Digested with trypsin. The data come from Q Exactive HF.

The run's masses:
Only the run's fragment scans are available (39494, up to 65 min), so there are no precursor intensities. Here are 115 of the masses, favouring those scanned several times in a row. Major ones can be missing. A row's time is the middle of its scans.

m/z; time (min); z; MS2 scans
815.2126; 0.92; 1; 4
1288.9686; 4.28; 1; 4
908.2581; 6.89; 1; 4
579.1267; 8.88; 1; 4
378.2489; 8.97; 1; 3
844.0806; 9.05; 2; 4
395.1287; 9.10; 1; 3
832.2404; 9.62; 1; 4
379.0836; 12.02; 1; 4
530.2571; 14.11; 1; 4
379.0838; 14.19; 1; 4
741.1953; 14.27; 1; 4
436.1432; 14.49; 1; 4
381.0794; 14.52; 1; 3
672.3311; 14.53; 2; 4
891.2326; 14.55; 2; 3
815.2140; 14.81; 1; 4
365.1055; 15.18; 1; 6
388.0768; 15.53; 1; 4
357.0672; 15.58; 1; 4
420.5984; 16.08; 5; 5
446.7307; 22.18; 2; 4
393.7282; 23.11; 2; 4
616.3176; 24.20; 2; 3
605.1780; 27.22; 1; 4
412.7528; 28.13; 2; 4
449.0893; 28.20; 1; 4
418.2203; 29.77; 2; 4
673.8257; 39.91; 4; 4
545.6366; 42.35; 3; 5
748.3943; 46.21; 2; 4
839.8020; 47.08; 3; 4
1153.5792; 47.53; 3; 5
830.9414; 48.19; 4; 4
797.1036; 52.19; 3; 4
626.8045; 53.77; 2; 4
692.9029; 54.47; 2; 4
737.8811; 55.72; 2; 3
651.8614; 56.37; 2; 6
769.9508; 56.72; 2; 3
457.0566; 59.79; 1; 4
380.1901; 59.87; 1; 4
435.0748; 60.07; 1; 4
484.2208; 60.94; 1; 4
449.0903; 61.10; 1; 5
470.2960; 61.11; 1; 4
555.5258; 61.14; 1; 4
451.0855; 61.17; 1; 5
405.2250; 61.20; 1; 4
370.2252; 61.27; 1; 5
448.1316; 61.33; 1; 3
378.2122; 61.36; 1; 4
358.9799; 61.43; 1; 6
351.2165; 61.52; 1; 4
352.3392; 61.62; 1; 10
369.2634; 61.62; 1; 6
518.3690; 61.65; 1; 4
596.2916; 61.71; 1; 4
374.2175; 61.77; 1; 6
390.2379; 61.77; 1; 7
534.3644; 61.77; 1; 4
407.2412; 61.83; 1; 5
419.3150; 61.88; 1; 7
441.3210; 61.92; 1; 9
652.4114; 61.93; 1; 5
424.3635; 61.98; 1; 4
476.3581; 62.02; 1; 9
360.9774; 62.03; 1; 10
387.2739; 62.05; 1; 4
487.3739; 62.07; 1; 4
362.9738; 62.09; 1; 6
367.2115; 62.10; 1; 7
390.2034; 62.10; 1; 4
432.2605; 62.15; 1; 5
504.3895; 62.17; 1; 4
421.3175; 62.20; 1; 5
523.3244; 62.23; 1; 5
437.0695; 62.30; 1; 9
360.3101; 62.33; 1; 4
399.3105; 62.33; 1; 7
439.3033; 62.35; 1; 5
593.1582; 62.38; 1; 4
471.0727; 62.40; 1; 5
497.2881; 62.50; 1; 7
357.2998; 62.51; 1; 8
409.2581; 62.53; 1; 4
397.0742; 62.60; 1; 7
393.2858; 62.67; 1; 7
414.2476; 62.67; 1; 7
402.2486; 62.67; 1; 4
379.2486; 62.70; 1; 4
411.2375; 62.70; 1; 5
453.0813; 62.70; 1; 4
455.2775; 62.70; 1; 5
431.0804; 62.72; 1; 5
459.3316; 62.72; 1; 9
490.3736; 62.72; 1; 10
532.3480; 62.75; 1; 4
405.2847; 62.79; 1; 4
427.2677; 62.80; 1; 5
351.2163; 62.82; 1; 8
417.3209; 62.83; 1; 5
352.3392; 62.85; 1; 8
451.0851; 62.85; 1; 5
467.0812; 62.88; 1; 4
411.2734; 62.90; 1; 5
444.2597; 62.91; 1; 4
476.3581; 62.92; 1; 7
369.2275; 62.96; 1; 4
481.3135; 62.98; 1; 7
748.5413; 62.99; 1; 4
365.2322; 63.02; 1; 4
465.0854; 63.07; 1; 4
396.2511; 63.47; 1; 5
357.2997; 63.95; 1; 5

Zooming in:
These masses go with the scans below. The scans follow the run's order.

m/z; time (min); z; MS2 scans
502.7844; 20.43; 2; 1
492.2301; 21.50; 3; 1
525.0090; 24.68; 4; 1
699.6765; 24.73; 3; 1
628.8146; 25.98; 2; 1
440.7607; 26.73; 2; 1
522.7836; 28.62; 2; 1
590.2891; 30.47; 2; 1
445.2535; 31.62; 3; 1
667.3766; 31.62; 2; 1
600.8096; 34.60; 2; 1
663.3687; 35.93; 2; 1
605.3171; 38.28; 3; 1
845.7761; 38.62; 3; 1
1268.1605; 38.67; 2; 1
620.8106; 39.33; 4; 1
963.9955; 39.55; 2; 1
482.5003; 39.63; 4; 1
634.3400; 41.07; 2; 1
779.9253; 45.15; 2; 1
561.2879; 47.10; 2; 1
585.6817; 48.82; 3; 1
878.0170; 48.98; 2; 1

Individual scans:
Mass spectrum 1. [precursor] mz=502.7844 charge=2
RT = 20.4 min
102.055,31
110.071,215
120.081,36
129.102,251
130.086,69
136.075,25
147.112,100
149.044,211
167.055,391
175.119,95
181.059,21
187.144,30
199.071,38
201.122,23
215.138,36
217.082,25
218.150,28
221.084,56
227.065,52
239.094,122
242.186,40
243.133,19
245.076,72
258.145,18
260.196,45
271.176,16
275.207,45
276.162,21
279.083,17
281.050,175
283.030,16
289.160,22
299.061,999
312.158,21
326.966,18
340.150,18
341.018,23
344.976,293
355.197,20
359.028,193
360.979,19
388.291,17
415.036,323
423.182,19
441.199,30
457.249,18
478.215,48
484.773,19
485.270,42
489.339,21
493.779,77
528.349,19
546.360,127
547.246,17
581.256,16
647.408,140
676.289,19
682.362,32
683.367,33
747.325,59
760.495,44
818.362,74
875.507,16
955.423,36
Peak assignments: y1 at 147.112, y2 at 275.207, y3 at 388.291, y4 at 489.339, y5 at 546.360, y6 at 647.408, y7 at 760.495, b2 at 245.076, y1-H2O at 129.102, y1-NH3 at 130.086, y5-H2O at 528.349, b2-H2O at 227.065, b3-H2O at 340.150, b4-H2O at 441.199, a1 at 102.055, a2 at 217.082, p-H2O++ at 493.779
Best hit: EDLTGTLKK
Confidence: firm, 99%

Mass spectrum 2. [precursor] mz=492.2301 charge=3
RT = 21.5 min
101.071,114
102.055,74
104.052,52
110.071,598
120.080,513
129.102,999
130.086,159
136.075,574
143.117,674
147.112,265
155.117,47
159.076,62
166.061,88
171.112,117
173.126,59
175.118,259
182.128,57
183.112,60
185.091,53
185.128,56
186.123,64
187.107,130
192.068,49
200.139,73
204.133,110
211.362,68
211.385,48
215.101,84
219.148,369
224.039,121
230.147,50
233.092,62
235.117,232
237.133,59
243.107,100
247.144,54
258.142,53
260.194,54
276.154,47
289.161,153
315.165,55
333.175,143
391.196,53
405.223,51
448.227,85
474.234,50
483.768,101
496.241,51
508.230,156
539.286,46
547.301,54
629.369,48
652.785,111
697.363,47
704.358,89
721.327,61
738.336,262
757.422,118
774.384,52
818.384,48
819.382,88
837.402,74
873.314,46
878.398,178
Peak assignments: y1 at 147.112, y2 at 276.154, y3 at 333.175, y7 at 704.358, y8 at 878.398, y9++ at 508.230, y12++ at 652.785, b2 at 171.112, y1-H2O at 129.102, y1-NH3 at 130.086, y2-H2O at 258.142, y3-H2O at 315.165, a2 at 143.117, Imm-E at 102.055, Imm-M at 104.052, Imm-H at 110.071
Best hit: GIASMHC[+71.0371]SANVGEK
Confidence: good, 90%

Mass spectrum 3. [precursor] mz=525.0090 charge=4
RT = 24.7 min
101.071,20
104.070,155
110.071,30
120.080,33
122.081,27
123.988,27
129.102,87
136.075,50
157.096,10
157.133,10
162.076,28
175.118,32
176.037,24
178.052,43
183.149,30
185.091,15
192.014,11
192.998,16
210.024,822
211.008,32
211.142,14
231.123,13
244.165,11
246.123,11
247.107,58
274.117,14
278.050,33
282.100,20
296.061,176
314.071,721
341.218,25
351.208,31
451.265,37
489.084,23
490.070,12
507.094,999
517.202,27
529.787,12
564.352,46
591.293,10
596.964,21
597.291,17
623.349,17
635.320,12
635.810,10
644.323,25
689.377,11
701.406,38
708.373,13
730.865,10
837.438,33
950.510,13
Peak assignments: y1 at 175.118, y3 at 451.265, y4 at 564.352, y5 at 701.406, y5++ at 351.208, y8++ at 529.787, y10++ at 644.323, y11++ at 708.373, y10-H2O++ at 635.320, y10-NH3++ at 635.810, b2-H2O at 274.117, b4-H2O at 517.202, a1 at 101.071, Imm-H at 110.071, Imm-F at 120.080, Imm-Y at 136.075
Best hit: QYQDFKNDNDKHIYLR
Confidence: good, 90%

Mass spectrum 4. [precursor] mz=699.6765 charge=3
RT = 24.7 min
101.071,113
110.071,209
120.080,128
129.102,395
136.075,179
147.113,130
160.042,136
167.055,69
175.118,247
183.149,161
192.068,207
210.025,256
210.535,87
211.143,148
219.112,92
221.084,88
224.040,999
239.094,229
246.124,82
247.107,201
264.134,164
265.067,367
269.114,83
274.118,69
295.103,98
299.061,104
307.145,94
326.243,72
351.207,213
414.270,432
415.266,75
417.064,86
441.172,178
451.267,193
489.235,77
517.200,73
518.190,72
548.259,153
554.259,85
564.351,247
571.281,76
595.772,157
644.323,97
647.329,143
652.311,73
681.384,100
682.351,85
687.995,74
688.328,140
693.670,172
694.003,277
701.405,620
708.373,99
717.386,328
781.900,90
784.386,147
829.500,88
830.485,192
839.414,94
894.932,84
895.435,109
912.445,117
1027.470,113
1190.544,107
Same neutral mass as scan 3, at another charge and at about the same time. Recurring here: that scan's y1, y3, y4, y5, y5++, y10++ and y11++.
Peak assignments: y1 at 175.118, y3 at 451.267, y4 at 564.351, y5 at 701.405, y5++ at 351.207, y6 at 829.500, y10++ at 644.323, y11++ at 708.373, y12++ at 781.900, y13++ at 839.414, y14-NH3++ at 894.932, b2-H2O at 274.118, b4-H2O at 517.200, b4-NH3 at 518.190, a1 at 101.071, a2 at 264.134, p-H2O+++ at 693.670, p-NH3+++ at 694.003, Imm-H at 110.071, Imm-F at 120.080, Imm-Y at 136.075, y14-NH3++ iso1 at 895.435
Best hit: QYQDFKNDNDKHIYLR
Confidence: firm, 99%

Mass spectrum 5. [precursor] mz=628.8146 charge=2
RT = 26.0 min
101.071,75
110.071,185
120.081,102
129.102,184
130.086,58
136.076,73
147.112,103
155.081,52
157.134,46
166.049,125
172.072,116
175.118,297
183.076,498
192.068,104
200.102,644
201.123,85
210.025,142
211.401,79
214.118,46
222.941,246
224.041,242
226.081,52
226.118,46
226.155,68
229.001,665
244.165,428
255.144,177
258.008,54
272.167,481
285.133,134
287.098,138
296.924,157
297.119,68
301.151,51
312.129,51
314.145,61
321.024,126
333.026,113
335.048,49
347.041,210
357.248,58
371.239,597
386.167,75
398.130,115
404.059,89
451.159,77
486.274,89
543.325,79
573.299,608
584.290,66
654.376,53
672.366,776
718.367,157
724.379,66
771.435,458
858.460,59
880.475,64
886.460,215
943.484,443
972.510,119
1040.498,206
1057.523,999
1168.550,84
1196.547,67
Peak assignments: y1 at 175.118, y3 at 371.239, y5 at 573.299, y6 at 672.366, y7 at 771.435, y8 at 886.460, y9 at 943.484, y10 at 1057.523, b2 at 200.102, b3 at 314.145, y2-NH3 at 255.144, y10-NH3 at 1040.498, y11-NH3 at 1168.550, y11-H2O++ at 584.290, b2-NH3 at 183.076, b3-NH3 at 297.119, int NG at 172.072, int NGD at 287.098, int NGDV at 386.167, Imm-Q at 101.071
Best hit: AQNGDVVSDVPR
Confidence: firm, 99%

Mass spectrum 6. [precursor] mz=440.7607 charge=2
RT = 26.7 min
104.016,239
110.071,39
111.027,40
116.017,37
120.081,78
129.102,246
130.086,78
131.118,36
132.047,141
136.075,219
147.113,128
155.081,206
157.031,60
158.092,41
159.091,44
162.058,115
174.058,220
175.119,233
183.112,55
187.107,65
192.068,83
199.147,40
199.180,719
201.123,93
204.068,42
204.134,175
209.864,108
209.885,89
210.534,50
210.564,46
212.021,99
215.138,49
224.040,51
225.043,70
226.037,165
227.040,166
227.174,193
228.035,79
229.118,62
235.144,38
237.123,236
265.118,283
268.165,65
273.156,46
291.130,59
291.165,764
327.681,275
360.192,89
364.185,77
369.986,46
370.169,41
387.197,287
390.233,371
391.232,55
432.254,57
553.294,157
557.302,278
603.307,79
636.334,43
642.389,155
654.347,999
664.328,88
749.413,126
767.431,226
Peak assignments: y1 at 147.113, y2 at 204.134, y3 at 291.165, y4 at 390.233, y5 at 553.294, y6 at 654.347, y6++ at 327.681, y7 at 767.431, b2 at 227.174, y1-H2O at 129.102, y1-NH3 at 130.086, y2-NH3 at 187.107, y3-H2O at 273.156, y6-H2O at 636.334, y7-H2O at 749.413, a2 at 199.180, int LT at 215.138, int TY-CO at 237.123, int TY at 265.118, int TYV at 364.185, Imm-Y at 136.075
Best hit: ILTYVSGK
Confidence: firm, 99%

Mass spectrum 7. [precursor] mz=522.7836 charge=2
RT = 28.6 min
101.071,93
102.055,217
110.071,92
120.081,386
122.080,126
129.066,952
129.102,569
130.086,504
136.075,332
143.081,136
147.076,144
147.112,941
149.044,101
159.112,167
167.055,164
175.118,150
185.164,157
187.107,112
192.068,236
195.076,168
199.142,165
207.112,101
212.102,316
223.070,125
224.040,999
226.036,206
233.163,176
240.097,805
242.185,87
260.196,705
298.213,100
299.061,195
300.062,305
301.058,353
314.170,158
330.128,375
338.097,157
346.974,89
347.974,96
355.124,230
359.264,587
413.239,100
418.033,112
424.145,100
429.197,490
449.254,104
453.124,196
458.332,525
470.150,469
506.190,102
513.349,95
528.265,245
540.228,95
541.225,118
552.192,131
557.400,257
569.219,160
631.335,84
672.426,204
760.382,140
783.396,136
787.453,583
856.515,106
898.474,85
Peak assignments: y1 at 147.112, y2 at 260.196, y3 at 359.264, y4 at 458.332, y5 at 557.400, y6 at 672.426, y7 at 787.453, y1-H2O at 129.102, y1-NH3 at 130.086, y2-H2O at 242.185, y8-H2O++ at 449.254, b2-H2O at 240.097, b3-H2O at 355.124, b4-H2O at 470.150, b5-H2O at 569.219, a1 at 102.055, int VVV at 298.213, int DVV at 314.170, int DDV at 330.128, int DVVV at 413.239, int DDVV at 429.197, Imm-Q at 101.071
Best hit: EQDDVVVIK
Confidence: firm, 99%

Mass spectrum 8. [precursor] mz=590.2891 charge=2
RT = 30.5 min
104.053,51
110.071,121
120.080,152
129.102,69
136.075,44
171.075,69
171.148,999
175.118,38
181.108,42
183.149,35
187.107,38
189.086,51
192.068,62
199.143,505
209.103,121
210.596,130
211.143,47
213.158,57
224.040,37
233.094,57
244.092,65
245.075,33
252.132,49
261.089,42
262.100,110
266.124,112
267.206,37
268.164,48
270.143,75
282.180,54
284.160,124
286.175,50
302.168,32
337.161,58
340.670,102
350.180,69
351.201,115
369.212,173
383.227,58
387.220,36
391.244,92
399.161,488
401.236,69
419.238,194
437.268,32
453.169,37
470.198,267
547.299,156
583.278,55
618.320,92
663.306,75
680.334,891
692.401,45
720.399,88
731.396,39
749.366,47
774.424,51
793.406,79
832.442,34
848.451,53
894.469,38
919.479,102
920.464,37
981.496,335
Peak assignments: y1 at 175.118, y6 at 618.320, y7 at 731.396, y8 at 832.442, y9 at 919.479, b2 at 261.089, a2 at 233.094, Imm-M at 104.053
Best hit: MESTLGSDLAR
Confidence: good, 90%

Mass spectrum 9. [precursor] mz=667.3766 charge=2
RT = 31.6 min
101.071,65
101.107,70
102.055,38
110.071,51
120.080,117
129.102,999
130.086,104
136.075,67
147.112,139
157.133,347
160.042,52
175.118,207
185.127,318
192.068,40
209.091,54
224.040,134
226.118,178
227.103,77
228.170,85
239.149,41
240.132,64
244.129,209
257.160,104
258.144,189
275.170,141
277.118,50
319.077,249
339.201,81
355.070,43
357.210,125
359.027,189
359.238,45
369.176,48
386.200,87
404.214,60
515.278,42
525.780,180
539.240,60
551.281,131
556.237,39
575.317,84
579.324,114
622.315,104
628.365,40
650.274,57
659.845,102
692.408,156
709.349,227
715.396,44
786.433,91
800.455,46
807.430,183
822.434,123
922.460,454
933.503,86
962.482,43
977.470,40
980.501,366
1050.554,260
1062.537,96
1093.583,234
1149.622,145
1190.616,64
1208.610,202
Peak assignments: y1 at 175.118, y4 at 579.324, y5 at 692.408, y6 at 807.430, y7 at 922.460, y8 at 1050.554, y8++ at 525.780, y9 at 1149.622, y9++ at 575.317, b2 at 185.127, a2 at 157.133, Imm-Q at 101.071, Imm-K at 101.107, Imm-Y at 136.075
Best hit: AIVKDDIYQIR
Confidence: firm, 99%

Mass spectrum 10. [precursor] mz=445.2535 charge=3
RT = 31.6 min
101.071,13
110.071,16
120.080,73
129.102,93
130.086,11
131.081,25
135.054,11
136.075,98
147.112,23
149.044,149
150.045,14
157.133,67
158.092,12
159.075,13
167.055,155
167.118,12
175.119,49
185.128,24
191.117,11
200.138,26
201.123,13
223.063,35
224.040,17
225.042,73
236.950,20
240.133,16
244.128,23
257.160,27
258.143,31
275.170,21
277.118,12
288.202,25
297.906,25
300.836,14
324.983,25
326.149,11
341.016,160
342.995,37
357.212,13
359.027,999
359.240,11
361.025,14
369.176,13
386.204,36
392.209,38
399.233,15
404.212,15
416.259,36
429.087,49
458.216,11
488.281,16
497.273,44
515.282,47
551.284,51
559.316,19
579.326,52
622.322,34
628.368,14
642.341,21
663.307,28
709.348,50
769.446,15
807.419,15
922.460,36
Same neutral mass as scan 9, in a different charge state and at about the same time. Recurring here: scan 9's b2, y1, y4 and y7.
Peak assignments: y1 at 175.119, y2 at 288.202, y3 at 416.259, y4 at 579.326, y7 at 922.460, b2 at 185.128, b6 at 642.341, y1-NH3 at 158.092, y3-NH3 at 399.233, b2-H2O at 167.118, a2 at 157.133, Imm-Q at 101.071, Imm-Y at 136.075
Best hit: AIVKDDIYQIR
Confidence: good, 90%

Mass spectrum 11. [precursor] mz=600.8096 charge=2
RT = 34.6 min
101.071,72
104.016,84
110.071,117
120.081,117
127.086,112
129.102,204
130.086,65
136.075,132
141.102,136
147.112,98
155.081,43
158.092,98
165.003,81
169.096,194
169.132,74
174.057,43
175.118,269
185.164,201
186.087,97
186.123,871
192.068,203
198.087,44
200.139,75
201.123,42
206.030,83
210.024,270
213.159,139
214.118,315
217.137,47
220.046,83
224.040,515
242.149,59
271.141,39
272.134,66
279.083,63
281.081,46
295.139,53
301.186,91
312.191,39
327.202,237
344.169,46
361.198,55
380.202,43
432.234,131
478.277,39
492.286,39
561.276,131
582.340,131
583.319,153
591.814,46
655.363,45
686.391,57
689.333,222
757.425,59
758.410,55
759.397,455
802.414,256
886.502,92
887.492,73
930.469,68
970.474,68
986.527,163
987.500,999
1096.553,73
Peak assignments: y1 at 175.118, y2 at 361.198, y3 at 432.234, y4 at 561.276, y5 at 689.333, y6 at 802.414, y7 at 930.469, y8 at 987.500, b2 at 214.118, b3 at 271.141, y1-NH3 at 158.092, y2-NH3 at 344.169, y8-NH3 at 970.474, a2 at 186.123, Imm-Q at 101.071
Best hit: NVGQLQEAWR
Confidence: firm, 99%

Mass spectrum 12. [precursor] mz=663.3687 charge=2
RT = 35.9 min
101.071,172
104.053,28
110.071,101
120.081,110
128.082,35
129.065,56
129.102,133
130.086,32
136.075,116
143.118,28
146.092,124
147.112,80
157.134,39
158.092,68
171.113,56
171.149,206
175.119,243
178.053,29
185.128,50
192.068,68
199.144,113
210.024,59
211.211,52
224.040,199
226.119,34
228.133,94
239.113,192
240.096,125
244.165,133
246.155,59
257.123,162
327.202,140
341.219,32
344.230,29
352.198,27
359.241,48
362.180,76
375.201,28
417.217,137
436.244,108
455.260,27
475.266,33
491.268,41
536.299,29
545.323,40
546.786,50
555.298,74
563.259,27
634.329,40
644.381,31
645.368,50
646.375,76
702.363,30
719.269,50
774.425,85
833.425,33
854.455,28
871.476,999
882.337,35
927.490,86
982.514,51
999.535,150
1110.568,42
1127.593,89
Peak assignments: y1 at 175.119, y2 at 246.155, y3 at 359.241, y4 at 545.323, y7 at 774.425, y8 at 871.476, y8++ at 436.244, y9 at 999.535, y10 at 1127.593, b2 at 199.144, b3 at 327.202, b4 at 455.260, y1-NH3 at 158.092, y8-NH3 at 854.455, y9-NH3 at 982.514, y9-H2O++ at 491.268, y10-NH3 at 1110.568, y10-H2O++ at 555.298, a2 at 171.149, int GA at 129.065, int LA-CO at 157.134, int LA at 185.128, int QP at 226.119, int VQ at 228.133, int QQ at 257.123, Imm-Q at 101.071
Best hit: VVQQPGATWLAR
Confidence: firm, 99%

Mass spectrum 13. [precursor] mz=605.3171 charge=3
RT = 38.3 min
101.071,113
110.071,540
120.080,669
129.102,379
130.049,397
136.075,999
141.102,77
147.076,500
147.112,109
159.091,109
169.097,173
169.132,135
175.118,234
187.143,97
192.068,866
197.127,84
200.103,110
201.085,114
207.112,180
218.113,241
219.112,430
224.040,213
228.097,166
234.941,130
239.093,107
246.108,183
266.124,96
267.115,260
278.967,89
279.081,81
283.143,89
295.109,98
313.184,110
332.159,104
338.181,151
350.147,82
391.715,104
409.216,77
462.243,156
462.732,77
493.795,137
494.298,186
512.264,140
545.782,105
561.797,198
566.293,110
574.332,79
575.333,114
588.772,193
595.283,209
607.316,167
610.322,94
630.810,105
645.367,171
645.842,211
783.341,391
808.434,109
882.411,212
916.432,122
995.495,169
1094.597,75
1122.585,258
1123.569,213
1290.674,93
Peak assignments: -
Best hit: no peptide assigned
Several fragments fit a peptide of similar m/z: SGTLPVHQIVGMGEAYR/3 at m/z 605.65, with y1 at 175.118, b3 at 246.108, y2 at 338.181, y5 at 595.283, y7 at 783.341, y8 at 882.411, y9 at 995.495

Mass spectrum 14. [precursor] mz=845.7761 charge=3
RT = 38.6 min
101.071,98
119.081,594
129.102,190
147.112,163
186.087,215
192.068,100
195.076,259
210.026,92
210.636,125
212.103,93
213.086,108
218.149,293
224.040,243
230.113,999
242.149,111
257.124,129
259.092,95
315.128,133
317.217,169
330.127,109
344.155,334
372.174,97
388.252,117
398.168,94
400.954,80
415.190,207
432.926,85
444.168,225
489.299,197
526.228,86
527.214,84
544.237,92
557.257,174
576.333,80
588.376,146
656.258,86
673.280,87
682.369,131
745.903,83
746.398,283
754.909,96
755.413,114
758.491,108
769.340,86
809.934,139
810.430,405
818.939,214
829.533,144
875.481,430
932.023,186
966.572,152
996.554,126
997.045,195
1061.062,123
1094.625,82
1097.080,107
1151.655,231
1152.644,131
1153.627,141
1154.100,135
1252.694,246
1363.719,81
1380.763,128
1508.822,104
Peak assignments: y1 at 147.112, y2 at 218.149, y3 at 317.217, y4 at 388.252, y5 at 489.299, y6 at 588.376, y8 at 758.491, y10 at 966.572, y12 at 1094.625, y13 at 1151.655, y13++ at 576.333, y14 at 1252.694, y15 at 1380.763, y16 at 1508.822, y16++ at 754.909, y17++ at 818.939, y18++ at 875.481, y19++ at 932.023, y20++ at 996.554, y21++ at 1061.062, y23++ at 1153.627, b2 at 230.113, b3 at 344.155, b4 at 415.190, b5 at 544.237, b6 at 673.280, y1-H2O at 129.102, y15-NH3 at 1363.719, y15-NH3++ at 682.369, y16-H2O++ at 745.903, y16-NH3++ at 746.398, y17-H2O++ at 809.934, y17-NH3++ at 810.430, b2-H2O at 212.103, b2-NH3 at 213.086, b4-NH3 at 398.168, b5-H2O at 526.228, b5-NH3 at 527.214, b6-NH3 at 656.258, b7-NH3 at 769.340, int NA at 186.087, int IQ at 242.149, int QQ at 257.124, int EE at 259.092, int NAE at 315.128, int AEE at 330.127, int EEI at 372.174, int NAEE at 444.168, Imm-Q at 101.071, y16++ iso1 at 755.413
Best hit: TQNAEEIIQQQTGGAHAAVVTAVAK
Confidence: firm, 99%

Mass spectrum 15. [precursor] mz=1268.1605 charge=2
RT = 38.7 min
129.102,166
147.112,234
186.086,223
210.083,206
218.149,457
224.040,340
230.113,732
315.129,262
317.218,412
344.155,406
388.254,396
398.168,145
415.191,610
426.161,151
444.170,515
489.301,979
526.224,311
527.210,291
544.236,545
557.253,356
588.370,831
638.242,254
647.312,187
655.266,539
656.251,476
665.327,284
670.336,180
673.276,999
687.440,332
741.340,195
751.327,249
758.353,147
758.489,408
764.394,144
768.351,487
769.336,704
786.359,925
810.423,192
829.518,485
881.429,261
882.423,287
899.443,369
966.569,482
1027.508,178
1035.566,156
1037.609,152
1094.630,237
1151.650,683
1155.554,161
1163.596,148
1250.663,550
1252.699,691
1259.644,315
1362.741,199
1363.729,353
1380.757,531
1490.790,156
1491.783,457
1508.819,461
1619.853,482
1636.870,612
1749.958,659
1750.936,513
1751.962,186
Same neutral mass as scan 14, in a different charge state and at about the same time. Shared peaks include that scan's y5, y6, y10, y12, y13, y14, y15 and y16.
Peak assignments: y1 at 147.112, y2 at 218.149, y3 at 317.218, y4 at 388.254, y5 at 489.301, y6 at 588.370, y7 at 687.440, y9 at 829.518, y10 at 966.569, y11 at 1037.609, y12 at 1094.630, y13 at 1151.650, y14 at 1252.699, y15 at 1380.757, y16 at 1508.819, y17 at 1636.870, y18 at 1749.958, b2 at 230.113, b3 at 344.155, b4 at 415.191, b5 at 544.236, b6 at 673.276, b7 at 786.359, b8 at 899.443, b9 at 1027.508, b10 at 1155.554, y1-H2O at 129.102, y15-H2O at 1362.741, y15-NH3 at 1363.729, y16-H2O at 1490.790, y16-NH3 at 1491.783, y17-NH3 at 1619.853, y17-NH3++ at 810.423, b4-NH3 at 398.168, b5-H2O at 526.224, b5-NH3 at 527.210, b6-H2O at 655.266, b6-NH3 at 656.251, b7-H2O at 768.351, b7-NH3 at 769.336, b8-H2O at 881.429, b8-NH3 at 882.423, p-NH3++ at 1259.644, int NA at 186.086, int NAE at 315.129, int NAEE at 444.170
Best hit: TQNAEEIIQQQTGGAHAAVVTAVAK
Confidence: firm, 99%

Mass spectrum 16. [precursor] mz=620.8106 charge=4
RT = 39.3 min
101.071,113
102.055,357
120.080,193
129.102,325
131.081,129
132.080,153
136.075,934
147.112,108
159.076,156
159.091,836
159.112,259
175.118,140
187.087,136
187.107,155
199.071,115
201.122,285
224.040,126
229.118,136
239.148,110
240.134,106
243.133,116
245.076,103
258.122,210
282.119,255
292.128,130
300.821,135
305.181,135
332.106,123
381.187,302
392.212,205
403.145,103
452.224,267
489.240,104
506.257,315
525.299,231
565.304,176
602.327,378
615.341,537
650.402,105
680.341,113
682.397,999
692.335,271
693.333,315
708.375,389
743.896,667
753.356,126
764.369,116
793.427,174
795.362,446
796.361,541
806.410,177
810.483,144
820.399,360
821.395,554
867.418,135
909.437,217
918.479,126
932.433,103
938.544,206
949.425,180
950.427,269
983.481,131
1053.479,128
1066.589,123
Peak assignments: -
Best hit: no confident match
Several fragments fit a peptide of similar m/z: GSHVAIDDIEGAWNSGTK/3 at m/z 619.63, with y1 at 147.112, b3 at 282.119, y3 at 305.181, b4 at 381.187, y4 at 392.212, b5 at 452.224, y5 at 506.257, b7 at 680.341, y6 at 692.335, b8 at 795.362, y8 at 820.399

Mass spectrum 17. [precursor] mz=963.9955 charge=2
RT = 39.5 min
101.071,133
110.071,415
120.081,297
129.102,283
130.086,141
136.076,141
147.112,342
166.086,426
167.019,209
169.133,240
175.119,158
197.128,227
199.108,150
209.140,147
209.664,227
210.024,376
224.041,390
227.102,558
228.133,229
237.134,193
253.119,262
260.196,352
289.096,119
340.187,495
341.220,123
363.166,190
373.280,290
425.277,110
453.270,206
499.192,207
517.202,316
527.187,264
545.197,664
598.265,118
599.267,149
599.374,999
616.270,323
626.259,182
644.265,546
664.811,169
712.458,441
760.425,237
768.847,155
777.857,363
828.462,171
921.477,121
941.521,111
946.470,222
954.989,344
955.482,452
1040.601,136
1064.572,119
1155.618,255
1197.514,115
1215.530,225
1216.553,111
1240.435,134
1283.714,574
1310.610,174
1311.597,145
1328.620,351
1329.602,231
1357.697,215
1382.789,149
Peak assignments: y1 at 147.112, y2 at 260.196, y3 at 373.280, y5 at 599.374, y6 at 712.458, y8 at 941.521, y9 at 1040.601, y10 at 1155.618, y11 at 1283.714, y12 at 1382.789, y13++ at 760.425, b4 at 545.197, b5 at 644.265, b10 at 1215.530, b11 at 1328.620, b11++ at 664.811, b13++ at 777.857, y1-H2O at 129.102, y1-NH3 at 130.086, b4-H2O at 527.187, b5-H2O at 626.259, b10-H2O at 1197.514, b10-H2O++ at 599.267, b11-H2O at 1310.610, b11-NH3 at 1311.597, b13-H2O++ at 768.847, a4 at 517.202, a5 at 616.270, p-H2O++ at 954.989, p-NH3++ at 955.482, int PE-CO at 199.108, int HV-CO at 209.140, int PE at 227.102, int HV at 237.134, int LPE at 340.187, int LPEL at 453.270, Imm-H at 110.071, Imm-Y at 136.076
Best hit: EYDHVKDVNDLPELLK
Confidence: firm, 99%

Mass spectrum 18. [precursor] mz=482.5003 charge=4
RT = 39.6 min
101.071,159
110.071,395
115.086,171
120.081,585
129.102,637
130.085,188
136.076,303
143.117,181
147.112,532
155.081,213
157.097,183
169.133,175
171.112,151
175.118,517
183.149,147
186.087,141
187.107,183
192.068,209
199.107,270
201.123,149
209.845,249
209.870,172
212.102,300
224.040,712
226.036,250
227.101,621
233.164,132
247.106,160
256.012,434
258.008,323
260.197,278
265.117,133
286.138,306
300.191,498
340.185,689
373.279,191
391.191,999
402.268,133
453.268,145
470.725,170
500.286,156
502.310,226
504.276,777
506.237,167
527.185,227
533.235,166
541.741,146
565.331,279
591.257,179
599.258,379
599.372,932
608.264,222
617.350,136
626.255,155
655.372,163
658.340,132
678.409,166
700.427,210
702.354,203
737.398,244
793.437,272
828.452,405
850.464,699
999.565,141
The same neutral mass as scan 17, in a different charge state and at about the same time. Shared peaks include scan 17's y1, y2, y3 and y5.
Peak assignments: y1 at 147.112, y2 at 260.197, y3 at 373.279, y5 at 599.372, y5++ at 300.191, b10++ at 608.264, y1-H2O at 129.102, y1-NH3 at 130.085, b4-H2O at 527.185, b5-H2O at 626.255, b9-H2O++ at 541.741, b10-H2O++ at 599.258, a2 at 265.117, int LPE at 340.185, int LPEL at 453.268, Imm-H at 110.071, Imm-Y at 136.076
Best hit: EYDHVKDVNDLPELLK
Confidence: good, 90%
Apparently also in the isolation window: LGDLYAALK/2 at m/z 482.28, with b2 at 171.112, b3 at 286.138, y4 at 402.268, y5 at 565.331, y7 at 793.437, y8 at 850.464

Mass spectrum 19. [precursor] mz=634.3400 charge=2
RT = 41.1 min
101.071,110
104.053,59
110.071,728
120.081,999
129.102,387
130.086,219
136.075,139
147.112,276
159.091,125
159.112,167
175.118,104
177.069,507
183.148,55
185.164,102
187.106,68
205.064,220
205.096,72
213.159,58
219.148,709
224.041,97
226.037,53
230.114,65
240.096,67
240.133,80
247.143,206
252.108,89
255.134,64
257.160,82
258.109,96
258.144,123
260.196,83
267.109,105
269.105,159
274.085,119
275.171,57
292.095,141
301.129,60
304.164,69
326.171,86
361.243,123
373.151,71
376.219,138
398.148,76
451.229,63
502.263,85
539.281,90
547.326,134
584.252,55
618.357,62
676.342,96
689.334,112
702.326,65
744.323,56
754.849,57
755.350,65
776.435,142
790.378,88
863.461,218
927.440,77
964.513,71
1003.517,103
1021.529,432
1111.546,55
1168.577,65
Peak assignments: y1 at 147.112, y2 at 260.196, y3 at 361.243, y4 at 547.326, y5 at 618.357, y7 at 776.435, y8 at 863.461, y9 at 964.513, y10 at 1021.529, b2 at 247.143, b3 at 304.164, y1-H2O at 129.102, y1-NH3 at 130.086, y10-H2O at 1003.517, y10-H2O++ at 502.263, a2 at 219.148, int FG at 205.096, int GTA at 230.114, Imm-F at 120.081, Imm-W at 159.091
Best hit: VFGTSGTAWTIK
Confidence: firm, 99%

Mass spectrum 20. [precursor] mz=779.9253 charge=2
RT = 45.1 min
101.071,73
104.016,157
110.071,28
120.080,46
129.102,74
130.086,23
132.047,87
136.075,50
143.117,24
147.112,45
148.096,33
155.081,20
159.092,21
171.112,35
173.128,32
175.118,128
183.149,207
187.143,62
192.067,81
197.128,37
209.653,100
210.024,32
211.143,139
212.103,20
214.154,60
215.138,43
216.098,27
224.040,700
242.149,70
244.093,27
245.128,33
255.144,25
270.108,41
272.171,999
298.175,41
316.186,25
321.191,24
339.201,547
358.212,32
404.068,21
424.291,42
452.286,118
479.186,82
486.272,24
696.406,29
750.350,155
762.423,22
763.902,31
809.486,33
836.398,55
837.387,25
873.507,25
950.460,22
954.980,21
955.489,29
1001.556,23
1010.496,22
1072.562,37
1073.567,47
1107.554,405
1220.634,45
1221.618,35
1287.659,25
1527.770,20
Peak assignments: -
Best hit: unknown

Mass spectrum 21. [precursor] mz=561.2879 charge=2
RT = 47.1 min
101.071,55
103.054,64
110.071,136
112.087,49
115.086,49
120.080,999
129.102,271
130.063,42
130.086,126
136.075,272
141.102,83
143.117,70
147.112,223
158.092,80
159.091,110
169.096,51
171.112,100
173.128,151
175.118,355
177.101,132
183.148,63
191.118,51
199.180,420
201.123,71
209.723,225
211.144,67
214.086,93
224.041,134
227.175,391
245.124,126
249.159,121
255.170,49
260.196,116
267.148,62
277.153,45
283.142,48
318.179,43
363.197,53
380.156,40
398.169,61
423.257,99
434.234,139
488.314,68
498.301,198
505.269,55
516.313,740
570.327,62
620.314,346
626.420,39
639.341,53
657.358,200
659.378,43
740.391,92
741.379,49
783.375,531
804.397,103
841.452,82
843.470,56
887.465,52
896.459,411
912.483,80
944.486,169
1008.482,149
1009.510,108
Peak assignments: y1 at 147.112, y2 at 260.196, y3 at 423.257, y4 at 570.327, y5 at 657.358, y6 at 804.397, y8 at 1008.482, b2 at 171.112, b3 at 318.179, y1-H2O at 129.102, y1-NH3 at 130.086, y4-NH3++ at 277.153, y5-H2O at 639.341, y6-CH4SO at 740.391, y7-CH4SO at 887.465, y8-CH4SO at 944.486, a2 at 143.117, int SFY-H2O at 380.156, int SFY at 398.169, Imm-F at 120.080, Imm-Y at 136.075
Best hit: LGFM[Oxidation]SFYIK
Confidence: firm, 99%

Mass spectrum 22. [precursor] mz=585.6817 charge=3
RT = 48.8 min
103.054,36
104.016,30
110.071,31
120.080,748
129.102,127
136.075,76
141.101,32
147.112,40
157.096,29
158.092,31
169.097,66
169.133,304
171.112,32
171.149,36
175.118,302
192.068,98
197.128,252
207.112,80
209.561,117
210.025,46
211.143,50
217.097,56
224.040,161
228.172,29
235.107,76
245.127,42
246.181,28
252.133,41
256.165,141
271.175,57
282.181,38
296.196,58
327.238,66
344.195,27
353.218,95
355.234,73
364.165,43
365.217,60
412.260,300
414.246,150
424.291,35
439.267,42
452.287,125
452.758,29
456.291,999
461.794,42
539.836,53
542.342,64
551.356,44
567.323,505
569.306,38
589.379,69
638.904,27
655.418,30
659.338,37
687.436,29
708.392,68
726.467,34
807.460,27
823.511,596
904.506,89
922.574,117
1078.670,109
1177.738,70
Peak assignments: y1 at 175.118, y4 at 414.246, y5 at 542.342, y6 at 655.418, y7 at 726.467, y8 at 823.511, y8++ at 412.260, y9 at 922.574, y9++ at 461.794, y11 at 1078.670, y11++ at 539.836, y12 at 1177.738, y12++ at 589.379, y13++ at 638.904, y14++ at 687.436, b2 at 235.107, y1-NH3 at 158.092, b2-H2O at 217.097, b3-H2O at 364.165, a2 at 207.112, int VG-CO at 129.102, int PA-CO at 141.101, int VG at 157.096, int PA at 169.097, int PV-CO at 169.133, int PV at 197.128, int FP at 245.127, int VVG at 256.165, int PAI at 282.181, int PVV at 296.196, int FPV at 344.195, int PVVG at 353.218, int VVGV at 355.234, int PVVGV at 452.287, int PVVGVV at 551.356, Imm-F at 120.080
Best hit: FSFPVVGVVPAIKPAAR
Confidence: firm, 99%

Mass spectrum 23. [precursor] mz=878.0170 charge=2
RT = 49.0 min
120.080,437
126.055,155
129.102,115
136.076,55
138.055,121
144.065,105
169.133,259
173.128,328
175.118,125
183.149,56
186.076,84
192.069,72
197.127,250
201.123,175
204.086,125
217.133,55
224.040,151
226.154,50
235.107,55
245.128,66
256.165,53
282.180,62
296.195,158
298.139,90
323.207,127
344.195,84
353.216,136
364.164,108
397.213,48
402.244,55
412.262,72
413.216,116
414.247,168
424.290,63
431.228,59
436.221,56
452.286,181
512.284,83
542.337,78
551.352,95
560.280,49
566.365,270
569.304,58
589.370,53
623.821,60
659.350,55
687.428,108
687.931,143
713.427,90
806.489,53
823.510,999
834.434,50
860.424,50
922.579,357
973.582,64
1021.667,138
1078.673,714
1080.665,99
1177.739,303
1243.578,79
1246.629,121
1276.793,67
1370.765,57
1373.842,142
Same neutral mass as scan 22, in a different charge state and at about the same time. Shared peaks include that scan's y5, y8, y8++, y9, y11, y12, y12++ and y14++.
Peak assignments: y1 at 175.118, y4 at 414.247, y5 at 542.337, y8 at 823.510, y8++ at 412.262, y9 at 922.579, y10 at 1021.667, y11 at 1078.673, y12 at 1177.739, y12++ at 589.370, y13 at 1276.793, y14 at 1373.842, y14++ at 687.428, b2 at 235.107, y4-NH3 at 397.213, y8-NH3 at 806.489, b3-H2O at 364.164, b5-H2O at 560.280, b6-H2O at 659.350, int PV-CO at 169.133, int PV at 197.127, int FP-CO at 217.133, int KP at 226.154, int FP at 245.128, int VVG at 256.165, int PAI at 282.180, int PVV at 296.195, int FPV at 344.195, int PVVG at 353.216, int SFPV at 431.228, int PVVGV at 452.286, int PVVGVV at 551.352, Imm-F at 120.080, y14++ iso1 at 687.931
Best hit: FSFPVVGVVPAIKPAAR
Confidence: firm, 99%

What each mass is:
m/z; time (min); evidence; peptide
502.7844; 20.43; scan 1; EDLTGTLKK
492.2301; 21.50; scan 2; GIASMHC[+71.0371]SANVGEK
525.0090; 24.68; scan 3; QYQDFKNDNDKHIYLR
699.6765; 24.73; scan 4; QYQDFKNDNDKHIYLR
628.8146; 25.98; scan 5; AQNGDVVSDVPR
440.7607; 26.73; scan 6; ILTYVSGK
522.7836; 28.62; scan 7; EQDDVVVIK
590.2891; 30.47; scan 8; MESTLGSDLAR
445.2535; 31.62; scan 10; AIVKDDIYQIR
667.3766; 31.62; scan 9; AIVKDDIYQIR
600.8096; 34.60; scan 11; NVGQLQEAWR
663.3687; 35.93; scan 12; VVQQPGATWLAR
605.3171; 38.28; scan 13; unknown
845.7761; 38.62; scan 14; TQNAEEIIQQQTGGAHAAVVTAVAK
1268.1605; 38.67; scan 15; TQNAEEIIQQQTGGAHAAVVTAVAK
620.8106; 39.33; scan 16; unknown
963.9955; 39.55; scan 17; EYDHVKDVNDLPELLK
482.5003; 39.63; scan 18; EYDHVKDVNDLPELLK
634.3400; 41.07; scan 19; VFGTSGTAWTIK
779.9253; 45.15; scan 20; unknown
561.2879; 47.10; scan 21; LGFM[Oxidation]SFYIK
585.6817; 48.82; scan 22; FSFPVVGVVPAIKPAAR
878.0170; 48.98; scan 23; FSFPVVGVVPAIKPAAR